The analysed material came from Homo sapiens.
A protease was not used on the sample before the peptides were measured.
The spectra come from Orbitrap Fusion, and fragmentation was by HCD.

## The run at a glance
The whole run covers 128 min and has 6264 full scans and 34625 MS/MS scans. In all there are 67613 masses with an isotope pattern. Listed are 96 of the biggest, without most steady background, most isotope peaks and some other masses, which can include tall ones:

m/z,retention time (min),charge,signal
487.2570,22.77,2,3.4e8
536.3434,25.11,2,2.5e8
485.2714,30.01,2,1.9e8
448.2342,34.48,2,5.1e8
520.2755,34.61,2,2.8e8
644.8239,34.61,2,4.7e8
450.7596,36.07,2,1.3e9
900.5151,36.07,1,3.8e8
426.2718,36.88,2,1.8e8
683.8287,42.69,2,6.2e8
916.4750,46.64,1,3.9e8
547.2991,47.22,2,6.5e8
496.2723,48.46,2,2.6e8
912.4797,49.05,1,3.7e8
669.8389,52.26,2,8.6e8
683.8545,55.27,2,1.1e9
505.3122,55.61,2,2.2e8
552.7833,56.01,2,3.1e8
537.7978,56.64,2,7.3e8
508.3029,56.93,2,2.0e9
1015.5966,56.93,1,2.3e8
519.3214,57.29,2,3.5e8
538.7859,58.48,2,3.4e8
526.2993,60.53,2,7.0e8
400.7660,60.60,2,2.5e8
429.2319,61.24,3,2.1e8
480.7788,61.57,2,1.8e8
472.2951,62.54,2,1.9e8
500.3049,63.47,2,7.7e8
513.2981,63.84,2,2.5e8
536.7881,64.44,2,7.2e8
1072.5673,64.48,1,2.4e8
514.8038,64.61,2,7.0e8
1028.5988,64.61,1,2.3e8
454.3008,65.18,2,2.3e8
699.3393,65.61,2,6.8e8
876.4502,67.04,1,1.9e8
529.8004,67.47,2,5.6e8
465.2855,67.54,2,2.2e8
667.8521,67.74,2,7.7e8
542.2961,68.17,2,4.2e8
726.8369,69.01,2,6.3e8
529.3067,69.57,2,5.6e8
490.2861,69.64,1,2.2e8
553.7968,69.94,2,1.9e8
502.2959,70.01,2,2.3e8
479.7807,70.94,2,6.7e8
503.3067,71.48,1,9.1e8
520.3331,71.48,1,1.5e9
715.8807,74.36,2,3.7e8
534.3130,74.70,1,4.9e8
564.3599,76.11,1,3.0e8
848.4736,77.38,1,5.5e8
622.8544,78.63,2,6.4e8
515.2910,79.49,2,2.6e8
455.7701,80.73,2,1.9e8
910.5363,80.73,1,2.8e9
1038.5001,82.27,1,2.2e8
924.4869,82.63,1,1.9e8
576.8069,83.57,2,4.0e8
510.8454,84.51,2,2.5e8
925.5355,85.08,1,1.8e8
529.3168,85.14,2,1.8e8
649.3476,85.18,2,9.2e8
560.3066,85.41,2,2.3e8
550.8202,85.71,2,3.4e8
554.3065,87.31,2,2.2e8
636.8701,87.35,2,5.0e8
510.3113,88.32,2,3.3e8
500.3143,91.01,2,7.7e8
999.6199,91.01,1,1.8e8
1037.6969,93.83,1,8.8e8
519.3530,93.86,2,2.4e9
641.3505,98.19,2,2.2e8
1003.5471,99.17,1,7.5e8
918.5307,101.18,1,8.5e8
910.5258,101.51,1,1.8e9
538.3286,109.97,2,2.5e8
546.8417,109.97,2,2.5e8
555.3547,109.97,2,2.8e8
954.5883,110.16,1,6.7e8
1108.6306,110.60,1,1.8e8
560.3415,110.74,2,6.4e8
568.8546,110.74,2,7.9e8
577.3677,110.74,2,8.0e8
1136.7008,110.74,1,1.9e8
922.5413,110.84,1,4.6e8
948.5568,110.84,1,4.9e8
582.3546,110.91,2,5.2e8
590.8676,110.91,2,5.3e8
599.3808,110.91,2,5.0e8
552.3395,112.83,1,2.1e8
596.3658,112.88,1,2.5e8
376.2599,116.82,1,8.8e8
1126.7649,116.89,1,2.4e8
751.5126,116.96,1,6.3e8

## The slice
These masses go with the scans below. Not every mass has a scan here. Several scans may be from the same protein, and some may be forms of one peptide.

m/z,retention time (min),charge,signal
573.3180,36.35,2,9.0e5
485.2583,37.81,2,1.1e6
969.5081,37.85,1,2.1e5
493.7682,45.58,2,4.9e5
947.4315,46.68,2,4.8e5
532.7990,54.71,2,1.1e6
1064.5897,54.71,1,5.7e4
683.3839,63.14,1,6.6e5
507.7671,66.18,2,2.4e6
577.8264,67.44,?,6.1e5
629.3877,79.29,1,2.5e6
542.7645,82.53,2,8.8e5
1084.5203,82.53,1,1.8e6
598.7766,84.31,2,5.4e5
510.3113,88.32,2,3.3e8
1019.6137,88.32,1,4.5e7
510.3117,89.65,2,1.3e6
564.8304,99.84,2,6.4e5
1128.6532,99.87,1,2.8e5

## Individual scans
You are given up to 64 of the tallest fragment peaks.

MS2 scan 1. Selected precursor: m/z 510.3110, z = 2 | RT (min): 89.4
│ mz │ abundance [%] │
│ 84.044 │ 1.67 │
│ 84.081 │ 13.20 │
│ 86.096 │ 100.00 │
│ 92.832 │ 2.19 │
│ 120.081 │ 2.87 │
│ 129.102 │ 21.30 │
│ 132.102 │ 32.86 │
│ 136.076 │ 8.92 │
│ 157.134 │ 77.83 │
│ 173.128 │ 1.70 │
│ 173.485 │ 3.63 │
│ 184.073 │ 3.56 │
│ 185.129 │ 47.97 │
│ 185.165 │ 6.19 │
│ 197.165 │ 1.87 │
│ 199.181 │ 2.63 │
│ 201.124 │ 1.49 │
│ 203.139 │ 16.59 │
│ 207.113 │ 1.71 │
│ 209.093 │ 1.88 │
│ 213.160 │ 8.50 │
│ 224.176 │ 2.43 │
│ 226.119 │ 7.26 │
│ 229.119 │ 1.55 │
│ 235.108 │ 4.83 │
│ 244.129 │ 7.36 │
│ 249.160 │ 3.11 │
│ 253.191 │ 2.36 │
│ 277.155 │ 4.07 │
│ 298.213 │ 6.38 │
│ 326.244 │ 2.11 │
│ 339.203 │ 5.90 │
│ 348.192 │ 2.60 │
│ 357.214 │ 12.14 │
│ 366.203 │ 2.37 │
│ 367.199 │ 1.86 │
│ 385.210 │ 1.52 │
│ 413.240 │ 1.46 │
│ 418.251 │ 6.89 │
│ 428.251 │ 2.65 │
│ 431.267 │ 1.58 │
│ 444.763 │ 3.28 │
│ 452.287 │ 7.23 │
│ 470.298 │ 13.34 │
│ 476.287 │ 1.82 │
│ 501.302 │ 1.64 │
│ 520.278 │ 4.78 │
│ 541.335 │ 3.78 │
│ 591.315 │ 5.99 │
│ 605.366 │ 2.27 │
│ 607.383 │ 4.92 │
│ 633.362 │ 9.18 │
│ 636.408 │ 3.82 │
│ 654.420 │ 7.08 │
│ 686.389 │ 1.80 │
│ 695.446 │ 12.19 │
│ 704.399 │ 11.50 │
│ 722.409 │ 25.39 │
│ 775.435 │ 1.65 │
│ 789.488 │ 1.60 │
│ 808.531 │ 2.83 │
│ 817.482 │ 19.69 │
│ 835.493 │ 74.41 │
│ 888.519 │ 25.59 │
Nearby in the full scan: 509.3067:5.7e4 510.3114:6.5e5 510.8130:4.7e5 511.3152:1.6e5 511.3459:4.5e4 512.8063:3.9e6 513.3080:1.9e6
Peaks accounted for:
132.102,y1 +L
203.139,y2 +A
366.203,y3 +Y
607.383,y5 +KL
722.409,y6 +D
835.493,y7 +L
418.251,y7^2
185.129,b2 +AL
298.213,b3 +L
413.240,b4 +D
541.335,b5 +K
654.420,b6 +L
817.482,b7 +Y
888.519,b8 +A
444.763,b8^2
348.192,y3-18
704.399,y6-18
636.408,b6-18
157.134,a2
789.488,a7
501.302,precursor-18^2
201.124,int(LD-28)
207.113,int(YA-28)
229.119,int(LD)
235.108,int(YA)
244.129,int(DK)
249.160,int(LY-28)
277.155,int(LY)
357.214,int(LDK)
470.298,int(LLDK)
476.287,int(KLYA)
520.278,int(DKLY)
84.081,imm. K-17
86.096,imm. L/I
136.076,imm. Y
Rank 1: ALLDKLYAL (99%)
From: U3 small nucleolar ribonucleoprotein protein IMP3 (IMP3, Q9NV31)

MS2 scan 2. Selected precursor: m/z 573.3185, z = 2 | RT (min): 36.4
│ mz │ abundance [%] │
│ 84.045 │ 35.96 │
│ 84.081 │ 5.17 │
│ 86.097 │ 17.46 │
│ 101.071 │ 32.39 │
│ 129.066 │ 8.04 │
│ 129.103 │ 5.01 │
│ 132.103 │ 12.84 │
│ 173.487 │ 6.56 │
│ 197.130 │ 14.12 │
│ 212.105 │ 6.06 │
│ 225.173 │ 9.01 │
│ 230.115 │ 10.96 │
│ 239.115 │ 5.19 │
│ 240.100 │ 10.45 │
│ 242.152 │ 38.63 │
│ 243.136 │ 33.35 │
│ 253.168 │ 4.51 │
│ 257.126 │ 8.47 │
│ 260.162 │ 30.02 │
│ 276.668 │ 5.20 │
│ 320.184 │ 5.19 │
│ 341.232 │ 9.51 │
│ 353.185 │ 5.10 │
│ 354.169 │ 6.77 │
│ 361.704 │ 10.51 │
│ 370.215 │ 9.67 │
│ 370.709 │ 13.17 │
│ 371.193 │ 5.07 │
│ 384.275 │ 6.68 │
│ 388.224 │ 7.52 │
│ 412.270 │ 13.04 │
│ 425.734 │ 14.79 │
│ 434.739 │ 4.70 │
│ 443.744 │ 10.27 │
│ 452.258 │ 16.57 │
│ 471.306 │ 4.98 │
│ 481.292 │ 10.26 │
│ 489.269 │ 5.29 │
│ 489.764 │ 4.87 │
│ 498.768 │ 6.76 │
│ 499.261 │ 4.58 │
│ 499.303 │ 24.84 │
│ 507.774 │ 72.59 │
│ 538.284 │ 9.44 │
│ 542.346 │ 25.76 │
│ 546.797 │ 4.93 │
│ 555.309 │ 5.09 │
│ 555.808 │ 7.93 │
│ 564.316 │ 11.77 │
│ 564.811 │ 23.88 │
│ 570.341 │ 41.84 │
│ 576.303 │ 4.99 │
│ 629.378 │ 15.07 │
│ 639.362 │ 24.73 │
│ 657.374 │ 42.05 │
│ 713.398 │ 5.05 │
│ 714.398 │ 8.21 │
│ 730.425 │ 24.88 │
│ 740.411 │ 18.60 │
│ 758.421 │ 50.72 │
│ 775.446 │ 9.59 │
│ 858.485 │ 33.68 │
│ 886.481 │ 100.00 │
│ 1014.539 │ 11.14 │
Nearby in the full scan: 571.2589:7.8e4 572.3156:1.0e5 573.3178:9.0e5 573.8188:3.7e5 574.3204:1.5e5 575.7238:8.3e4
Peaks accounted for:
132.103,y1 +L
260.162,y2 +Q
388.224,y3 +Q
489.269,y4 +T
576.303,y5 +S
341.232,b3 +RLA
412.270,b4 +A
499.303,b5 +S
570.341,b6 +A
657.374,b7 +S
758.421,b8 +T
886.481,b9 +Q
443.744,b9^2
1014.539,b10 +Q
507.774,b10^2
242.152,y2-18
243.136,y2-17
371.193,y3-17
253.168,b2-17
481.292,b5-18
276.668,b6-18^2
639.362,b7-18
320.184,b7-18^2
740.411,b8-18
370.709,b8-18^2
434.739,b9-18^2
498.768,b10-18^2
499.261,b10-17^2
384.275,a4
471.306,a5
542.346,a6
629.378,a7
730.425,a8
858.485,a9
564.316,precursor-18^2
564.811,precursor-17^2
212.105,int(TQ-18)
230.115,int(TQ)
257.126,int(QQ)
84.045,imm. Q-17
86.097,imm. L/I
101.071,imm. Q
Rank 1: RLAASASTQQL (99%)
From: Kinesin-like protein KIF20A (KIF20A, O95235)

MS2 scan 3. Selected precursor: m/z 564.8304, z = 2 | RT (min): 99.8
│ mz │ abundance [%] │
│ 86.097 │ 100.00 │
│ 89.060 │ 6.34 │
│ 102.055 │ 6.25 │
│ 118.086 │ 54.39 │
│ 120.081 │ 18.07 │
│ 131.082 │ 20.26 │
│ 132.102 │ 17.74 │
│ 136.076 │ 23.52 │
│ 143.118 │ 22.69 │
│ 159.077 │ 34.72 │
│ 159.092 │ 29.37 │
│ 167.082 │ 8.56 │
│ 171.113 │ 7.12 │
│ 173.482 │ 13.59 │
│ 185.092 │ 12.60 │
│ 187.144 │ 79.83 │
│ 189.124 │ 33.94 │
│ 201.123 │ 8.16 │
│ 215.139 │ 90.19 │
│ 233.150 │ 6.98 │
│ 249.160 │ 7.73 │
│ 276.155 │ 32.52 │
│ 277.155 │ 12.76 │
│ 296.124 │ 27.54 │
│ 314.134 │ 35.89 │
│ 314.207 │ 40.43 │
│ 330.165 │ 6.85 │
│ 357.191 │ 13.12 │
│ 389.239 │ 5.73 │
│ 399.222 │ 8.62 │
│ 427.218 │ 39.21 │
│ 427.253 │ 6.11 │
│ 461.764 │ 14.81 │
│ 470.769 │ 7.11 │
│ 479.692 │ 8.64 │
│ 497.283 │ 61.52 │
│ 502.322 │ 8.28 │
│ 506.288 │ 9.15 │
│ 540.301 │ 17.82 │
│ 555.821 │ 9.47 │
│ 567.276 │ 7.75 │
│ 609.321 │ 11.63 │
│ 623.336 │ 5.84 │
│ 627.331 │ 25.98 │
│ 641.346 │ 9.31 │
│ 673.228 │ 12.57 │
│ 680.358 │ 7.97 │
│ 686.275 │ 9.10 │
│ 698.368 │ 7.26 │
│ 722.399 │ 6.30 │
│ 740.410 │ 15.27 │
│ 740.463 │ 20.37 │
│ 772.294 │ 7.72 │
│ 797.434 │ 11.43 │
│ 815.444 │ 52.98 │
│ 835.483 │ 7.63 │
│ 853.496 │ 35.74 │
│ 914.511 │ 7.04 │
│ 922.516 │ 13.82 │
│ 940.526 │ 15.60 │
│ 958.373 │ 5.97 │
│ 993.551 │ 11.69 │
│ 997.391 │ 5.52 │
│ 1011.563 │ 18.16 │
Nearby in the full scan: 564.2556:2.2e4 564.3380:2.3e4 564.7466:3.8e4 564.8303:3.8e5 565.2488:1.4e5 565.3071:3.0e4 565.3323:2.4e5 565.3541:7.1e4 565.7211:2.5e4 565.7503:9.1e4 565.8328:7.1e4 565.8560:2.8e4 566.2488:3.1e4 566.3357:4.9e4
Peaks accounted for:
118.086,y1 +V
189.124,y2 +A
276.155,y3 +S
389.239,y4 +I
502.322,y5 +L
815.444,y8 +PSE
914.511,y9 +V
215.139,b2 +TL
314.207,b3 +V
627.331,b6 +PSE
740.410,b7 +L
853.496,b8 +I
940.526,b9 +S
1011.563,b10 +A
171.113,y2-18
797.434,y8-18
609.321,b6-18
722.399,b7-18
835.483,b8-18
922.516,b9-18
993.551,b10-18
187.144,a2
555.821,precursor-18^2
131.082,int(SA-28)
159.077,int(SA)
167.082,int(PS-18)
185.092,int(PS)
201.123,int(IS)
296.124,int(PSE-18)
314.134,int(PSE)
330.165,int(SEL)
427.218,int(PSEL)
540.301,int(PSELI)
86.097,imm. L/I
102.055,imm. E
Rank 1: TLVPSELISAV (99%)
From: Nuclear receptor coactivator 6 (NCOA6, Q14686)

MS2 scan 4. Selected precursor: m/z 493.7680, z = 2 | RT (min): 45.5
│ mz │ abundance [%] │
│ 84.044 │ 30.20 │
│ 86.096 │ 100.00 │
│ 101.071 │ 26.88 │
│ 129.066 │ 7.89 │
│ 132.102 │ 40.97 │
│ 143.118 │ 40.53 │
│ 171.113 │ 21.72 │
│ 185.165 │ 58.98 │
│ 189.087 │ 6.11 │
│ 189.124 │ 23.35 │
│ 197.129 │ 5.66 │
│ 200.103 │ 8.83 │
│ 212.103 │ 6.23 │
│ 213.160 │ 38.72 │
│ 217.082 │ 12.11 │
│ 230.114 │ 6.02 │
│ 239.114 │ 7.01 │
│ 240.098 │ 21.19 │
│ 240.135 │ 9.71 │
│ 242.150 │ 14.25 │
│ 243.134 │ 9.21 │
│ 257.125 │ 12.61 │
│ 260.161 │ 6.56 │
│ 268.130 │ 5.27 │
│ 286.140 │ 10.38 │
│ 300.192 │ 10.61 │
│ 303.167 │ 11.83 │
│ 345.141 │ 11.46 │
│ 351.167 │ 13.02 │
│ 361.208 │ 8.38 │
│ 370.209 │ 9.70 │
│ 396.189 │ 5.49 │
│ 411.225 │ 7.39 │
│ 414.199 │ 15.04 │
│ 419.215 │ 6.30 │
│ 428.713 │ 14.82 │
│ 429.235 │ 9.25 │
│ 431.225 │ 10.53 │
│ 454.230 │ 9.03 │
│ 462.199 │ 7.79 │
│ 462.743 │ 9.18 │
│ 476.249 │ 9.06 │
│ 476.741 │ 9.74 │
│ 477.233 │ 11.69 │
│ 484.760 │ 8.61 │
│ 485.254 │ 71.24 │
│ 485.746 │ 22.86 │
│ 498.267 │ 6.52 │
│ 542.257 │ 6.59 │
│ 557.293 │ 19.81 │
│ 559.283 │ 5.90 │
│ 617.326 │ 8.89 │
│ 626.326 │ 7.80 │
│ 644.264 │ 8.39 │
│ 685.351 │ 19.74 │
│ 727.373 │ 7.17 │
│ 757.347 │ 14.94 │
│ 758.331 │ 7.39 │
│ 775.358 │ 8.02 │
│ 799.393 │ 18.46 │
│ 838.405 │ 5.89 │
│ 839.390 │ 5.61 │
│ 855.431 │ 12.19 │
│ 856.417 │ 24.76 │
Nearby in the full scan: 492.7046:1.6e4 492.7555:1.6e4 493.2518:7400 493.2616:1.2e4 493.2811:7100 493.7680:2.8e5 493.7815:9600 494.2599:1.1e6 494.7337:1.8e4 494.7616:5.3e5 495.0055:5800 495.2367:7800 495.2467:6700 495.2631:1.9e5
Peaks accounted for:
132.102,y1 +L
260.161,y2 +Q
361.208,y3 +T
617.326,y5 +QQ
171.113,b2 +GL
242.150,b3 +A
370.209,b4 +Q
498.267,b5 +Q
626.326,b6 +Q
727.373,b7 +T
855.431,b8 +Q
243.134,y2-17
799.393,y7-17
838.405,b8-17
143.118,a2
484.760,precursor-18^2
485.254,precursor-17^2
84.044,imm. Q-17
86.096,imm. L/I
101.071,imm. Q
Rank 1: GLAQQQTQL (99%)
From: Fatty acid synthase (FASN, P49327)

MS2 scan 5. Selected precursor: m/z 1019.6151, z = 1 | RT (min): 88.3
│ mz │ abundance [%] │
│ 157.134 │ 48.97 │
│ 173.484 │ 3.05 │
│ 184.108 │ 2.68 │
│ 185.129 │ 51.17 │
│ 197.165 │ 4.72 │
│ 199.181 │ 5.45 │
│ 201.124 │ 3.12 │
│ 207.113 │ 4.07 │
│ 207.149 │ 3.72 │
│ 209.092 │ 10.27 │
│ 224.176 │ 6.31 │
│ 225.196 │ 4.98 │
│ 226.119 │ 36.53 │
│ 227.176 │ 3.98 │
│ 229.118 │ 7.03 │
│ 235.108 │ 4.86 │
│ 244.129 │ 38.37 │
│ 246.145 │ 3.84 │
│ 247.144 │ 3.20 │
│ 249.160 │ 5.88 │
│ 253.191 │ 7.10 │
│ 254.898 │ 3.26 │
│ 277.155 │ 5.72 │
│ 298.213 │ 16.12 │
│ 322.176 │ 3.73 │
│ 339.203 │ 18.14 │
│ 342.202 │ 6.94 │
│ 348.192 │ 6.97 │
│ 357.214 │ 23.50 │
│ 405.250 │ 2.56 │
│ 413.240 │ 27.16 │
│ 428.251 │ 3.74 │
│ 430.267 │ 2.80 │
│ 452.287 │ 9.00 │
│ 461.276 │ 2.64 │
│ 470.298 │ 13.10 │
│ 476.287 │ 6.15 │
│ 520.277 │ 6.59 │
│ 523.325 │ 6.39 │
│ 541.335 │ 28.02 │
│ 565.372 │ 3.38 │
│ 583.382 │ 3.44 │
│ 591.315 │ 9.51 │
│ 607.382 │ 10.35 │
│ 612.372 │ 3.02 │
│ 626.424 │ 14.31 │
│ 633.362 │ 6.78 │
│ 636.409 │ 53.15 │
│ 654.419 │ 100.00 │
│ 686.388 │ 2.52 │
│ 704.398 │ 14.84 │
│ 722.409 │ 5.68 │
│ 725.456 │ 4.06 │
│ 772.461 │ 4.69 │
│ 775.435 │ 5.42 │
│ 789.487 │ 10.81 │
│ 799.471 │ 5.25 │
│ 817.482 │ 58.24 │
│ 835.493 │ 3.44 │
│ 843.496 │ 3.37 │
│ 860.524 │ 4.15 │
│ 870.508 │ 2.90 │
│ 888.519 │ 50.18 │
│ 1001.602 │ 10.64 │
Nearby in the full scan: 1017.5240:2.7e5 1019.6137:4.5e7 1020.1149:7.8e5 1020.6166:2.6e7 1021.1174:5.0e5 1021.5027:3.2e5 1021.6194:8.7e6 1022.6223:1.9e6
The same neutral mass as scan 1, in a different charge state. Recurring here: that scan's b4, b5, b6, b7, b8, y5, y6 and y7.
Peaks accounted for:
607.382,y5
722.409,y6 +D
835.493,y7 +L
185.129,b2 +AL
298.213,b3 +L
413.240,b4 +D
541.335,b5 +K
654.419,b6 +L
817.482,b7 +Y
888.519,b8 +A
348.192,y3-18
461.276,y4-18
704.398,y6-18
523.325,b5-18
636.409,b6-18
799.471,b7-18
870.508,b8-18
157.134,a2
626.424,a6
789.487,a7
860.524,a8
1001.602,precursor-18
199.181,int(LL-28)
201.124,int(LD-28)
207.113,int(YA-28)
227.176,int(LL)
229.118,int(LD)
235.108,int(YA)
244.129,int(DK)
249.160,int(LY-28)
277.155,int(LY)
342.202,int(LLD)
357.214,int(LDK)
405.250,int(KLY)
470.298,int(LLDK)
476.287,int(KLYA)
520.277,int(DKLY)
Rank 1: ALLDKLYAL (99%)
From: U3 small nucleolar ribonucleoprotein protein IMP3 (IMP3, Q9NV31)

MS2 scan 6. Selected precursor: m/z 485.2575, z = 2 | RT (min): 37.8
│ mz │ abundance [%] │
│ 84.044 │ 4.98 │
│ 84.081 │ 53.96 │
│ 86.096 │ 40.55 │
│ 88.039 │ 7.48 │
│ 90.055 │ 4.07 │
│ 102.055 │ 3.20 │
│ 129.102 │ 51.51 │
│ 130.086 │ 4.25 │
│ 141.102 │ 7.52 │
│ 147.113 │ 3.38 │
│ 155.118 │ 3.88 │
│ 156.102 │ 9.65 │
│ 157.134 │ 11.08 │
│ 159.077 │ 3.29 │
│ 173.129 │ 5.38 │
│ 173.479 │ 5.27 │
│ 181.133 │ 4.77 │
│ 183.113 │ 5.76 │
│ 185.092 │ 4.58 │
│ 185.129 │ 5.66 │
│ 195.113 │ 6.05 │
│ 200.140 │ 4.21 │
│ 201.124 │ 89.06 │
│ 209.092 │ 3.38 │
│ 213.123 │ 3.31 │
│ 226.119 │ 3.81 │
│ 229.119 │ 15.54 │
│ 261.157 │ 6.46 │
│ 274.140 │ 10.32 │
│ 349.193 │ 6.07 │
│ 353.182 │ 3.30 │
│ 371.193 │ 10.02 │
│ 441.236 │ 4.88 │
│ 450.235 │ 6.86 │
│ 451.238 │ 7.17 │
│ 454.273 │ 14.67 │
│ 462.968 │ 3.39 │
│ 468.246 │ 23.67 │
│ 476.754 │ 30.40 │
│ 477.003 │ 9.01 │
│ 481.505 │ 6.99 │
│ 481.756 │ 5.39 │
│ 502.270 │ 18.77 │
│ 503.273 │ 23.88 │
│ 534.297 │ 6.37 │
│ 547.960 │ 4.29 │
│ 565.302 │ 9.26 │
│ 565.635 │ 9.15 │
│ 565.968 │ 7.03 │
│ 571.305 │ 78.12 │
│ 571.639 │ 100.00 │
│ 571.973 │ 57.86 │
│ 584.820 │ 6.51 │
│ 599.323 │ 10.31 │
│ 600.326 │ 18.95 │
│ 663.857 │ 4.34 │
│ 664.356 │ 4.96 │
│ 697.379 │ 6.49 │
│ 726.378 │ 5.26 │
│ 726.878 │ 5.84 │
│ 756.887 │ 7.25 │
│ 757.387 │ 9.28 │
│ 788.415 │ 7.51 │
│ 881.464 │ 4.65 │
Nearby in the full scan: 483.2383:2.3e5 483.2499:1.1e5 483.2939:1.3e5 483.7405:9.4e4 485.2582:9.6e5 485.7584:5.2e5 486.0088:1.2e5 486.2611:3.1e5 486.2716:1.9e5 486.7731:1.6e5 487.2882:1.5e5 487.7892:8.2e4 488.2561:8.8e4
Peaks accounted for:
90.055,y1 +A
274.140,y3 +PS
371.193,y4 +P
468.246,y5 +P
502.270,b4
599.323,b5 +P
159.077,y2-18
353.182,y4-18
450.235,y5-18
84.044,imm. E-18
84.081,imm. K-17
86.096,imm. L/I
102.055,imm. E
Rank 1: KMLEPPPSA (90%)
From: Kinesin-like protein KIF20A (KIF20A, O95235)

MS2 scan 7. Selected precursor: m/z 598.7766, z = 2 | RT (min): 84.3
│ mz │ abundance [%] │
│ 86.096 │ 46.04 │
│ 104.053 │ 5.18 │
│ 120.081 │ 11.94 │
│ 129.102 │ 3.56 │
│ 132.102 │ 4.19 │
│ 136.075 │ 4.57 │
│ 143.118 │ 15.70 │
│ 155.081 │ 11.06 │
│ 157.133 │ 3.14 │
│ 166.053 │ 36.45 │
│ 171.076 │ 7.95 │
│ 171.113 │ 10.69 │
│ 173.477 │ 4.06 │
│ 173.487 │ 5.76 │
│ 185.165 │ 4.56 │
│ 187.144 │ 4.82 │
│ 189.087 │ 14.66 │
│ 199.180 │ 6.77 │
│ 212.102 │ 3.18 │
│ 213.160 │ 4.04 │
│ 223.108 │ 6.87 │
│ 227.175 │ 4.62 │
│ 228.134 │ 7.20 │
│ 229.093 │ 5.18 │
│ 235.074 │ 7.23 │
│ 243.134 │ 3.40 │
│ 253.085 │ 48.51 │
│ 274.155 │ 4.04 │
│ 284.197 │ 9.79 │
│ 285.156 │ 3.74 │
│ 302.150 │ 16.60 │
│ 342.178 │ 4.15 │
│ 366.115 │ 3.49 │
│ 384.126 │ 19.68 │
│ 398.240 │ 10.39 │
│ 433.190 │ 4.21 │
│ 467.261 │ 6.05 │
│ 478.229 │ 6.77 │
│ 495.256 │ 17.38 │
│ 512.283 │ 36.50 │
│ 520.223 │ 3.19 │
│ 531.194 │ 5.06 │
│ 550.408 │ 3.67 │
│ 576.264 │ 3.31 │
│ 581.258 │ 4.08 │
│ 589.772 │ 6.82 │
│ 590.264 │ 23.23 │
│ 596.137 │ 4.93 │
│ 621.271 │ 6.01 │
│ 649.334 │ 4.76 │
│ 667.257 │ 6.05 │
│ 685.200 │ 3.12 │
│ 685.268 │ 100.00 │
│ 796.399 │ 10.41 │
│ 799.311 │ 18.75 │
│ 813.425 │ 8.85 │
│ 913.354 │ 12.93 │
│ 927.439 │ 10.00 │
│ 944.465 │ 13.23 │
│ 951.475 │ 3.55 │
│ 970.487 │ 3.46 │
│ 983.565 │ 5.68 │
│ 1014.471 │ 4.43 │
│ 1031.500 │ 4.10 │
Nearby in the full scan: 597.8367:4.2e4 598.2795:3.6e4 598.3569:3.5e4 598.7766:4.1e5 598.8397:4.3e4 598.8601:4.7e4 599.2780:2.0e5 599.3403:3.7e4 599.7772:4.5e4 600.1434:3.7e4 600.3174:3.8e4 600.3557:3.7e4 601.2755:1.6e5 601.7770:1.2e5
Peaks accounted for:
166.053,y1 +M[+15.9949]
253.085,y2 +S
384.126,y3 +M
531.194,y4 +F
685.268,y6 +PG
799.311,y7 +N
913.354,y8 +N
171.113,b2 +GL
284.197,b3 +L
398.240,b4 +N
512.283,b5 +N
813.425,b8 +PGF
944.465,b9 +M
1031.500,b10 +S
189.087,y2-64
235.074,y2-18
366.115,y3-18
621.271,y6-64
667.257,y6-18
495.256,b5-17
649.334,b7-17
796.399,b8-17
927.439,b9-17
1014.471,b10-17
143.118,a2
589.772,precursor-18^2
590.264,precursor-17^2
155.081,int(PG)
199.180,int(LL-28)
212.102,int(NP)
227.175,int(LL)
228.134,int(LN)
229.093,int(NN)
302.150,int(PGF)
342.178,int(LNN)
433.190,int(PGFM)
520.223,int(PGFMS)
86.096,imm. L/I
104.053,imm. M
120.081,imm. F
Rank 1: GLLNNPGFMSM[+15.9949] (99%)
From: Small glutamine-rich tetratricopeptide repeat-containing protein alpha (SGTA, O43765)

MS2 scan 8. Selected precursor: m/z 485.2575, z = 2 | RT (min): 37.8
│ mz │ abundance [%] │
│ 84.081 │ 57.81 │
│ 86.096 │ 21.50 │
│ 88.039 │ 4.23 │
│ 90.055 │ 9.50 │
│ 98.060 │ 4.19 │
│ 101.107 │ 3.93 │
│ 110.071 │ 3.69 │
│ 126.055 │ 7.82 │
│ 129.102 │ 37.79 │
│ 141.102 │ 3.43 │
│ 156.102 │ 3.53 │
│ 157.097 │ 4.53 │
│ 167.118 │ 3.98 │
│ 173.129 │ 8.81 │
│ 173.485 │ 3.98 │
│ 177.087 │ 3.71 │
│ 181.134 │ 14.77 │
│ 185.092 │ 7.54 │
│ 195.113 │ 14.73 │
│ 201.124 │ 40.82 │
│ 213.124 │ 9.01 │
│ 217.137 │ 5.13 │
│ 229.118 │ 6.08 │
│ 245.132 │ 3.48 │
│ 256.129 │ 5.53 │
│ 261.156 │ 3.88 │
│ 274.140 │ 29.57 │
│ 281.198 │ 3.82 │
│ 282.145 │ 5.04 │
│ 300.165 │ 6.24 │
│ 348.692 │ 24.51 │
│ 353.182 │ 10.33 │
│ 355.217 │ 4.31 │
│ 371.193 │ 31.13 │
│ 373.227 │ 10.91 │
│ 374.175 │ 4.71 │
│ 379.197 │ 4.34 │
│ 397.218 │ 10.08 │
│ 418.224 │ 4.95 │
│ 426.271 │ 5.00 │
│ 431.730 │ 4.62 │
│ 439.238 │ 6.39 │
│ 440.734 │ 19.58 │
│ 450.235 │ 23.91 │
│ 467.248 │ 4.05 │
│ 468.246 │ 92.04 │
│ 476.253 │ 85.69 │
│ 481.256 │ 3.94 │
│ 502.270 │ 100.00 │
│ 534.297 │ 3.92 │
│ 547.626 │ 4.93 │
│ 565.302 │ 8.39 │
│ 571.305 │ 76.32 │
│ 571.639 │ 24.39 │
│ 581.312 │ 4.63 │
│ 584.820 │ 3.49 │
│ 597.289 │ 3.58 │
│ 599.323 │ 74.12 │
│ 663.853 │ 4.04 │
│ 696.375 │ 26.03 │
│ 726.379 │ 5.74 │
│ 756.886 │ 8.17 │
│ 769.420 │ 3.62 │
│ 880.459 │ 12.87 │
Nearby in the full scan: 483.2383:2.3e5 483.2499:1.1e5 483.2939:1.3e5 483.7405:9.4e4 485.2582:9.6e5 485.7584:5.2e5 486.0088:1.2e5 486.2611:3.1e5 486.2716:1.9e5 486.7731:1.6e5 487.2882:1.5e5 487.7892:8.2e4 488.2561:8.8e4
Same precursor as scan 6 and at about the same time. Shared peaks include that scan's b4, b5, y1, y3, y4 and y5.
Peaks accounted for:
90.055,y1 +A
177.087,y2 +S
274.140,y3 +P
371.193,y4 +P
468.246,y5 +P
597.289,y6 +E
373.227,b3 +KML
502.270,b4 +E
599.323,b5 +P
300.165,b5^2
696.375,b6 +P
348.692,b6^2
397.218,b7^2 +P
880.459,b8 +S
440.734,b8^2
256.129,y3-18
353.182,y4-18
450.235,y5-18
355.217,b3-18
581.312,b5-18
431.730,b8-18^2
101.107,a1
476.253,precursor-18^2
157.097,int(PS-28)
167.118,int(PP-28)
185.092,int(PS)
195.113,int(PP)
217.137,int(ML-28)
245.132,int(ML)
282.145,int(PPS)
374.175,int(MLE)
379.197,int(PPPS)
84.081,imm. K-17
86.096,imm. L/I
Rank 1: KMLEPPPSA (99%)
From: Kinesin-like protein KIF20A (KIF20A, O95235)

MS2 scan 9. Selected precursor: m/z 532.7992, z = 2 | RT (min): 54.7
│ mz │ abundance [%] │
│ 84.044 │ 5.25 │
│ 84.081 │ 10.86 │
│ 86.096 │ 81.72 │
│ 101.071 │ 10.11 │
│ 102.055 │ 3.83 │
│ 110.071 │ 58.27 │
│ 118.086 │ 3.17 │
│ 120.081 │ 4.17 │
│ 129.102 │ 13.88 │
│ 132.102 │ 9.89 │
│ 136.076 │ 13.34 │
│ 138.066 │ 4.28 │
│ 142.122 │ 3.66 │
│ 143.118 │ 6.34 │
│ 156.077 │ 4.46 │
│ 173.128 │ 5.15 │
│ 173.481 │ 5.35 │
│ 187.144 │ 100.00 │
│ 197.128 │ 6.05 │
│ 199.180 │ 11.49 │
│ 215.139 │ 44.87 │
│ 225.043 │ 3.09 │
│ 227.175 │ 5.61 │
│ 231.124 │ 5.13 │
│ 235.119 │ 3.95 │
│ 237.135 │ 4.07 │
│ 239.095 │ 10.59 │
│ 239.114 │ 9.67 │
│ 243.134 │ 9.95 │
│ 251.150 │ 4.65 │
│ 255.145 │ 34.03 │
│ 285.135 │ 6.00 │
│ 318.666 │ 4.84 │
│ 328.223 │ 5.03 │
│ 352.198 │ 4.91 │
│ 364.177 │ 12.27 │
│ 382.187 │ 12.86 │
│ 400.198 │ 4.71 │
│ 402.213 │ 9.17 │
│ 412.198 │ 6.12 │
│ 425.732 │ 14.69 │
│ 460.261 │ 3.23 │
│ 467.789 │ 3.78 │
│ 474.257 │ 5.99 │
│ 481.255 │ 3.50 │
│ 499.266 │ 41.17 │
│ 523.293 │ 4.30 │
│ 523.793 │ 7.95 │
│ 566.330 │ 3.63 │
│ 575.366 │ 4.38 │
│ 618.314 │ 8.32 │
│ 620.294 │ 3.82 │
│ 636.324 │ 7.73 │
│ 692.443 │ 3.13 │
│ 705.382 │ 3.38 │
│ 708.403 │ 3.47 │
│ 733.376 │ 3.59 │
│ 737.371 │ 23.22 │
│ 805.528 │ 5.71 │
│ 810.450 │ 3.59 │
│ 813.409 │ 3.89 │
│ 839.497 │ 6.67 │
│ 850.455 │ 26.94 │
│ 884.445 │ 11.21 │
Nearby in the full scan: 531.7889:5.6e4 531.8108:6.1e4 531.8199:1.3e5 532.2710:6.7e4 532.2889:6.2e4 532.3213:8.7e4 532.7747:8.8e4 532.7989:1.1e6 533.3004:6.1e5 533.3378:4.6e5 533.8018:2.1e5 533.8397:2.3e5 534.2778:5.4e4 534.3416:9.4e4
Peaks accounted for:
118.086,y1 +V
255.145,y2 +H
402.213,y3 +F
499.266,y4 +P
636.324,y5 +H
318.666,y5^2
737.371,y6 +T
850.455,y7 +I
425.732,y7^2
215.139,b2 +TL
328.223,b3 +I
566.330,b5 +TH
810.450,b7 +PF
474.257,b8^2 +H
237.135,y2-18
481.255,y4-18
197.128,b2-18
187.144,a2
523.793,precursor-18^2
199.180,int(LI-28)
227.175,int(LI)
235.119,int(HP)
239.114,int(TH)
285.135,int(FH)
352.198,int(ITH)
382.187,int(HPF)
86.096,imm. L/I
110.071,imm. H
120.081,imm. F
Rank 1: TLITHPFHV (99%)
From: Mitochondrial carrier homolog 2 (MTCH2, Q9Y6C9)

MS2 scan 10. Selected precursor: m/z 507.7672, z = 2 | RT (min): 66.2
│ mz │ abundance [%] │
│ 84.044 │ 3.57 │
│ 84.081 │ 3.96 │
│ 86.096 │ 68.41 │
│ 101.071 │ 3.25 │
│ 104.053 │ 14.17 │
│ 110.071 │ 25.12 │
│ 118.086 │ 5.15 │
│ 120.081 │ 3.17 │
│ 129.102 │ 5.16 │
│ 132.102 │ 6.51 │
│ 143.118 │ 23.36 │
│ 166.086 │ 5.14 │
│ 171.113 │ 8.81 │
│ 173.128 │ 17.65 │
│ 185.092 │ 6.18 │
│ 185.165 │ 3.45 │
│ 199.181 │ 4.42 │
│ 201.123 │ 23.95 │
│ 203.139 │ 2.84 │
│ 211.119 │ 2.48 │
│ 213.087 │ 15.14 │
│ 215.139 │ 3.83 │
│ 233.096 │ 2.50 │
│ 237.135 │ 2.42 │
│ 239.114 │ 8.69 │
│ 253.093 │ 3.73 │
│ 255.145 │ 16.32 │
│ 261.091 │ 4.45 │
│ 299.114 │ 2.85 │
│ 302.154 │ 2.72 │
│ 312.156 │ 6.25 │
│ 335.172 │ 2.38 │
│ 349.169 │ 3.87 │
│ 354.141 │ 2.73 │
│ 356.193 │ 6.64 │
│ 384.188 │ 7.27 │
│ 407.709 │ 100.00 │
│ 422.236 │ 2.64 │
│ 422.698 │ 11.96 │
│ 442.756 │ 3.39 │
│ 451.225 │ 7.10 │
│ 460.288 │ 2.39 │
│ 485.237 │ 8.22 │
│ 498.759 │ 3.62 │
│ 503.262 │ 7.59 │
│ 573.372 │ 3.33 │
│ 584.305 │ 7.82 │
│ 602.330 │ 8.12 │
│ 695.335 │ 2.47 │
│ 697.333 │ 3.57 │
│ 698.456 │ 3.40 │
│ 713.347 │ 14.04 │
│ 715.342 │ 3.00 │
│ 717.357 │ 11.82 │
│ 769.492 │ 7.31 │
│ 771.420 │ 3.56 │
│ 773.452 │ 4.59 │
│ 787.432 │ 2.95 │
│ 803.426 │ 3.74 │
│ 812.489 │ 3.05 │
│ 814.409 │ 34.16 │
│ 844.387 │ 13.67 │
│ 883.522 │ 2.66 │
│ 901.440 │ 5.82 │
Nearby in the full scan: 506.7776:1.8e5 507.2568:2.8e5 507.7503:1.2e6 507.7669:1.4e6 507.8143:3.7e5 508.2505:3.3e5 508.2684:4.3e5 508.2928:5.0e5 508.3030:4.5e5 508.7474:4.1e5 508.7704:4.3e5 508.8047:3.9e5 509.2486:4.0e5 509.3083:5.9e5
Peaks accounted for:
118.086,y1 +V
255.145,y2 +H
356.193,y3 +T
503.262,y4 +F
602.330,y5 +V
717.357,y6 +D
814.409,y7 +P
407.709,y7^2
901.440,y8 +S
451.225,y8^2
201.123,b2 +IS
237.135,y2-18
173.128,a2
498.759,precursor-18^2
185.092,int(SP)
211.119,int(TH-28)
213.087,int(PD)
239.114,int(TH)
312.156,int(PDV)
697.333,int(PDVFTH)
86.096,imm. L/I
110.071,imm. H
120.081,imm. F
Rank 1: ISPDVFTHV (99%)
From: Ankyrin repeat and BTB/POZ domain-containing protein 1 (ABTB1, Q969K4)

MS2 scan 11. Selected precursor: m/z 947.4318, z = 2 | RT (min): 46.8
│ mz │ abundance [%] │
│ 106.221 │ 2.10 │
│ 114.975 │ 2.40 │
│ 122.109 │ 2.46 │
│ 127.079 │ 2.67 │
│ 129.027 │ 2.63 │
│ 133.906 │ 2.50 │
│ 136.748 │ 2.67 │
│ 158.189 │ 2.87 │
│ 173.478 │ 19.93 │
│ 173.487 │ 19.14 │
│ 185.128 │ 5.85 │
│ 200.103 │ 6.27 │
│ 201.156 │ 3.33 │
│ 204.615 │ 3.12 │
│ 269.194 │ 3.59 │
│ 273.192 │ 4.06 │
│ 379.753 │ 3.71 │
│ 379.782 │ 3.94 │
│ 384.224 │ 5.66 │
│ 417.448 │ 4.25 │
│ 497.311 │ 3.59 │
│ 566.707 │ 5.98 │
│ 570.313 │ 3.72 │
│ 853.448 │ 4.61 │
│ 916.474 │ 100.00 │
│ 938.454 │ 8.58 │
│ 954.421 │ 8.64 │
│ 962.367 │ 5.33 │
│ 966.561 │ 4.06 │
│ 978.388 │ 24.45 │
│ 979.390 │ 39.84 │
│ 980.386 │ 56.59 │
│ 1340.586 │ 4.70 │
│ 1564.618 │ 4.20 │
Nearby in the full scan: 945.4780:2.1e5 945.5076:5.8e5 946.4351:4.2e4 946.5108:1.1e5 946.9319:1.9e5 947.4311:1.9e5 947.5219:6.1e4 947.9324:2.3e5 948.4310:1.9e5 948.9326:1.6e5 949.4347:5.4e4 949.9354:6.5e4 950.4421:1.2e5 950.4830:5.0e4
Peaks accounted for: none
Rank 1: unidentified

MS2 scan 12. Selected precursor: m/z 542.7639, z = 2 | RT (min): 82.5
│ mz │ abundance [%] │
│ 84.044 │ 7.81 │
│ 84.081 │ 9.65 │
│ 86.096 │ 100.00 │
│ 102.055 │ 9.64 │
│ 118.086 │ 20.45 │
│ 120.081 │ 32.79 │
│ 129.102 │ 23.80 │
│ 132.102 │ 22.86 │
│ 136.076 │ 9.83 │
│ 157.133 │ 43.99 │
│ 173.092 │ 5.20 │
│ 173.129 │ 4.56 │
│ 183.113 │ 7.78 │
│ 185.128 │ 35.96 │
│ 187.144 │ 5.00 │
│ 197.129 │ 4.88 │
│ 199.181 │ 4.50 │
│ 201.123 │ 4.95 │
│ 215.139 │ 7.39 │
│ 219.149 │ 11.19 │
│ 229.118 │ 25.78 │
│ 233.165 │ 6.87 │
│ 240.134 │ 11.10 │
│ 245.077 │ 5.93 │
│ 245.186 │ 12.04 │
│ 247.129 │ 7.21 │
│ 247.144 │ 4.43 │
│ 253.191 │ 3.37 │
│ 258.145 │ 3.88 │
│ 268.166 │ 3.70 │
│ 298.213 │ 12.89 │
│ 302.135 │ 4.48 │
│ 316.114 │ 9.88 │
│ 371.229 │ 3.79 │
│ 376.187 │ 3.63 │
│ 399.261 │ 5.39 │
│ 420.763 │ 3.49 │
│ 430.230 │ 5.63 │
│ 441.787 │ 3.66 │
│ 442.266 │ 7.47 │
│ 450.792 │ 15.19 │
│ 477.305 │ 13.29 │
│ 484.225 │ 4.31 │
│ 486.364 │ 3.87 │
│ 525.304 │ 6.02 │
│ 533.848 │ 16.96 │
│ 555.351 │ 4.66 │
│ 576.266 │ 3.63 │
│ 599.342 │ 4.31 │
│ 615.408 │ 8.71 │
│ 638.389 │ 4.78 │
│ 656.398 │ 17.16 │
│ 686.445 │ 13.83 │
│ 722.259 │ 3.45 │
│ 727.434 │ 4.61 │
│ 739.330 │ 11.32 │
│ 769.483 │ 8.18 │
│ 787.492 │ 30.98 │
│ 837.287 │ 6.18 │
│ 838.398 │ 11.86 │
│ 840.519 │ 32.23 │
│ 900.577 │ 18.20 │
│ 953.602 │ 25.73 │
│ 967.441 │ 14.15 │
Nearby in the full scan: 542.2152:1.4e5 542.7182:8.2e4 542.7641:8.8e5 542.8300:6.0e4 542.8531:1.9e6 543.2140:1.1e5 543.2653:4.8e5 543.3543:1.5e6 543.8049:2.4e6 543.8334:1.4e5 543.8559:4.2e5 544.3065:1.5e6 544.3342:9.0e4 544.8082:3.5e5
Peaks accounted for:
118.086,y1 +V
247.129,y2 +E
376.187,b3 +FID
576.266,b5 +EA
739.330,b6 +Y
838.398,b7 +V
967.441,b8 +E
229.118,y2-18
233.165,a2
316.114,int(DEA)
84.044,imm. E-18
86.096,imm. L/I
102.055,imm. E
120.081,imm. F
136.076,imm. Y
Rank 1: FIDEAYVEV (99%)
From: Transcription initiation factor TFIID subunit 2 (TAF2, Q6P1X5)

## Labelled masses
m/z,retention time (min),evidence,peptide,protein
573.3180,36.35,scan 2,RLAASASTQQL,KIF20A
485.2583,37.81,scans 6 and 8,KMLEPPPSA,KIF20A
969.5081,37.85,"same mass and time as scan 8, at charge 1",KMLEPPPSA,KIF20A
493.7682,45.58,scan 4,GLAQQQTQL,FASN
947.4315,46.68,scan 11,unknown,-
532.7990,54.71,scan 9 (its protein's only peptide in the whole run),TLITHPFHV,MTCH2 (rests on one peptide)
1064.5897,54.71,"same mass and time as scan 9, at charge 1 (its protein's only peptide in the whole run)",TLITHPFHV,MTCH2 (rests on one peptide)
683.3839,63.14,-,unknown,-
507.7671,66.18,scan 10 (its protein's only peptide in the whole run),ISPDVFTHV,ABTB1 (rests on one peptide)
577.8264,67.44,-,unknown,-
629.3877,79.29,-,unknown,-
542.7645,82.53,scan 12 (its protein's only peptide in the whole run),FIDEAYVEV,TAF2 (rests on one peptide)
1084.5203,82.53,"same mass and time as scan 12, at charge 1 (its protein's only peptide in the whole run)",FIDEAYVEV,TAF2 (rests on one peptide)
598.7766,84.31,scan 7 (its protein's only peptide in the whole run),GLLNNPGFMSM[+15.9949],SGTA (rests on one peptide)
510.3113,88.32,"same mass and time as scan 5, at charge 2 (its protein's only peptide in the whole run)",ALLDKLYAL,IMP3 (rests on one peptide)
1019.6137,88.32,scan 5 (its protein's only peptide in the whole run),ALLDKLYAL,IMP3 (rests on one peptide)
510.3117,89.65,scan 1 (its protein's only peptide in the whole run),ALLDKLYAL,IMP3 (rests on one peptide)
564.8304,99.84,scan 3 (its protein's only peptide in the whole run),TLVPSELISAV,NCOA6 (rests on one peptide)
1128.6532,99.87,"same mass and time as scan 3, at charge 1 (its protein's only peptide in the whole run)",TLVPSELISAV,NCOA6 (rests on one peptide)

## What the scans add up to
- Scans 2, 6 and 8: 2 peptides of Kinesin-like protein KIF20A (KIF20A, O95235). These scans cover residues 679-689 and 715-723 of its 890 residues.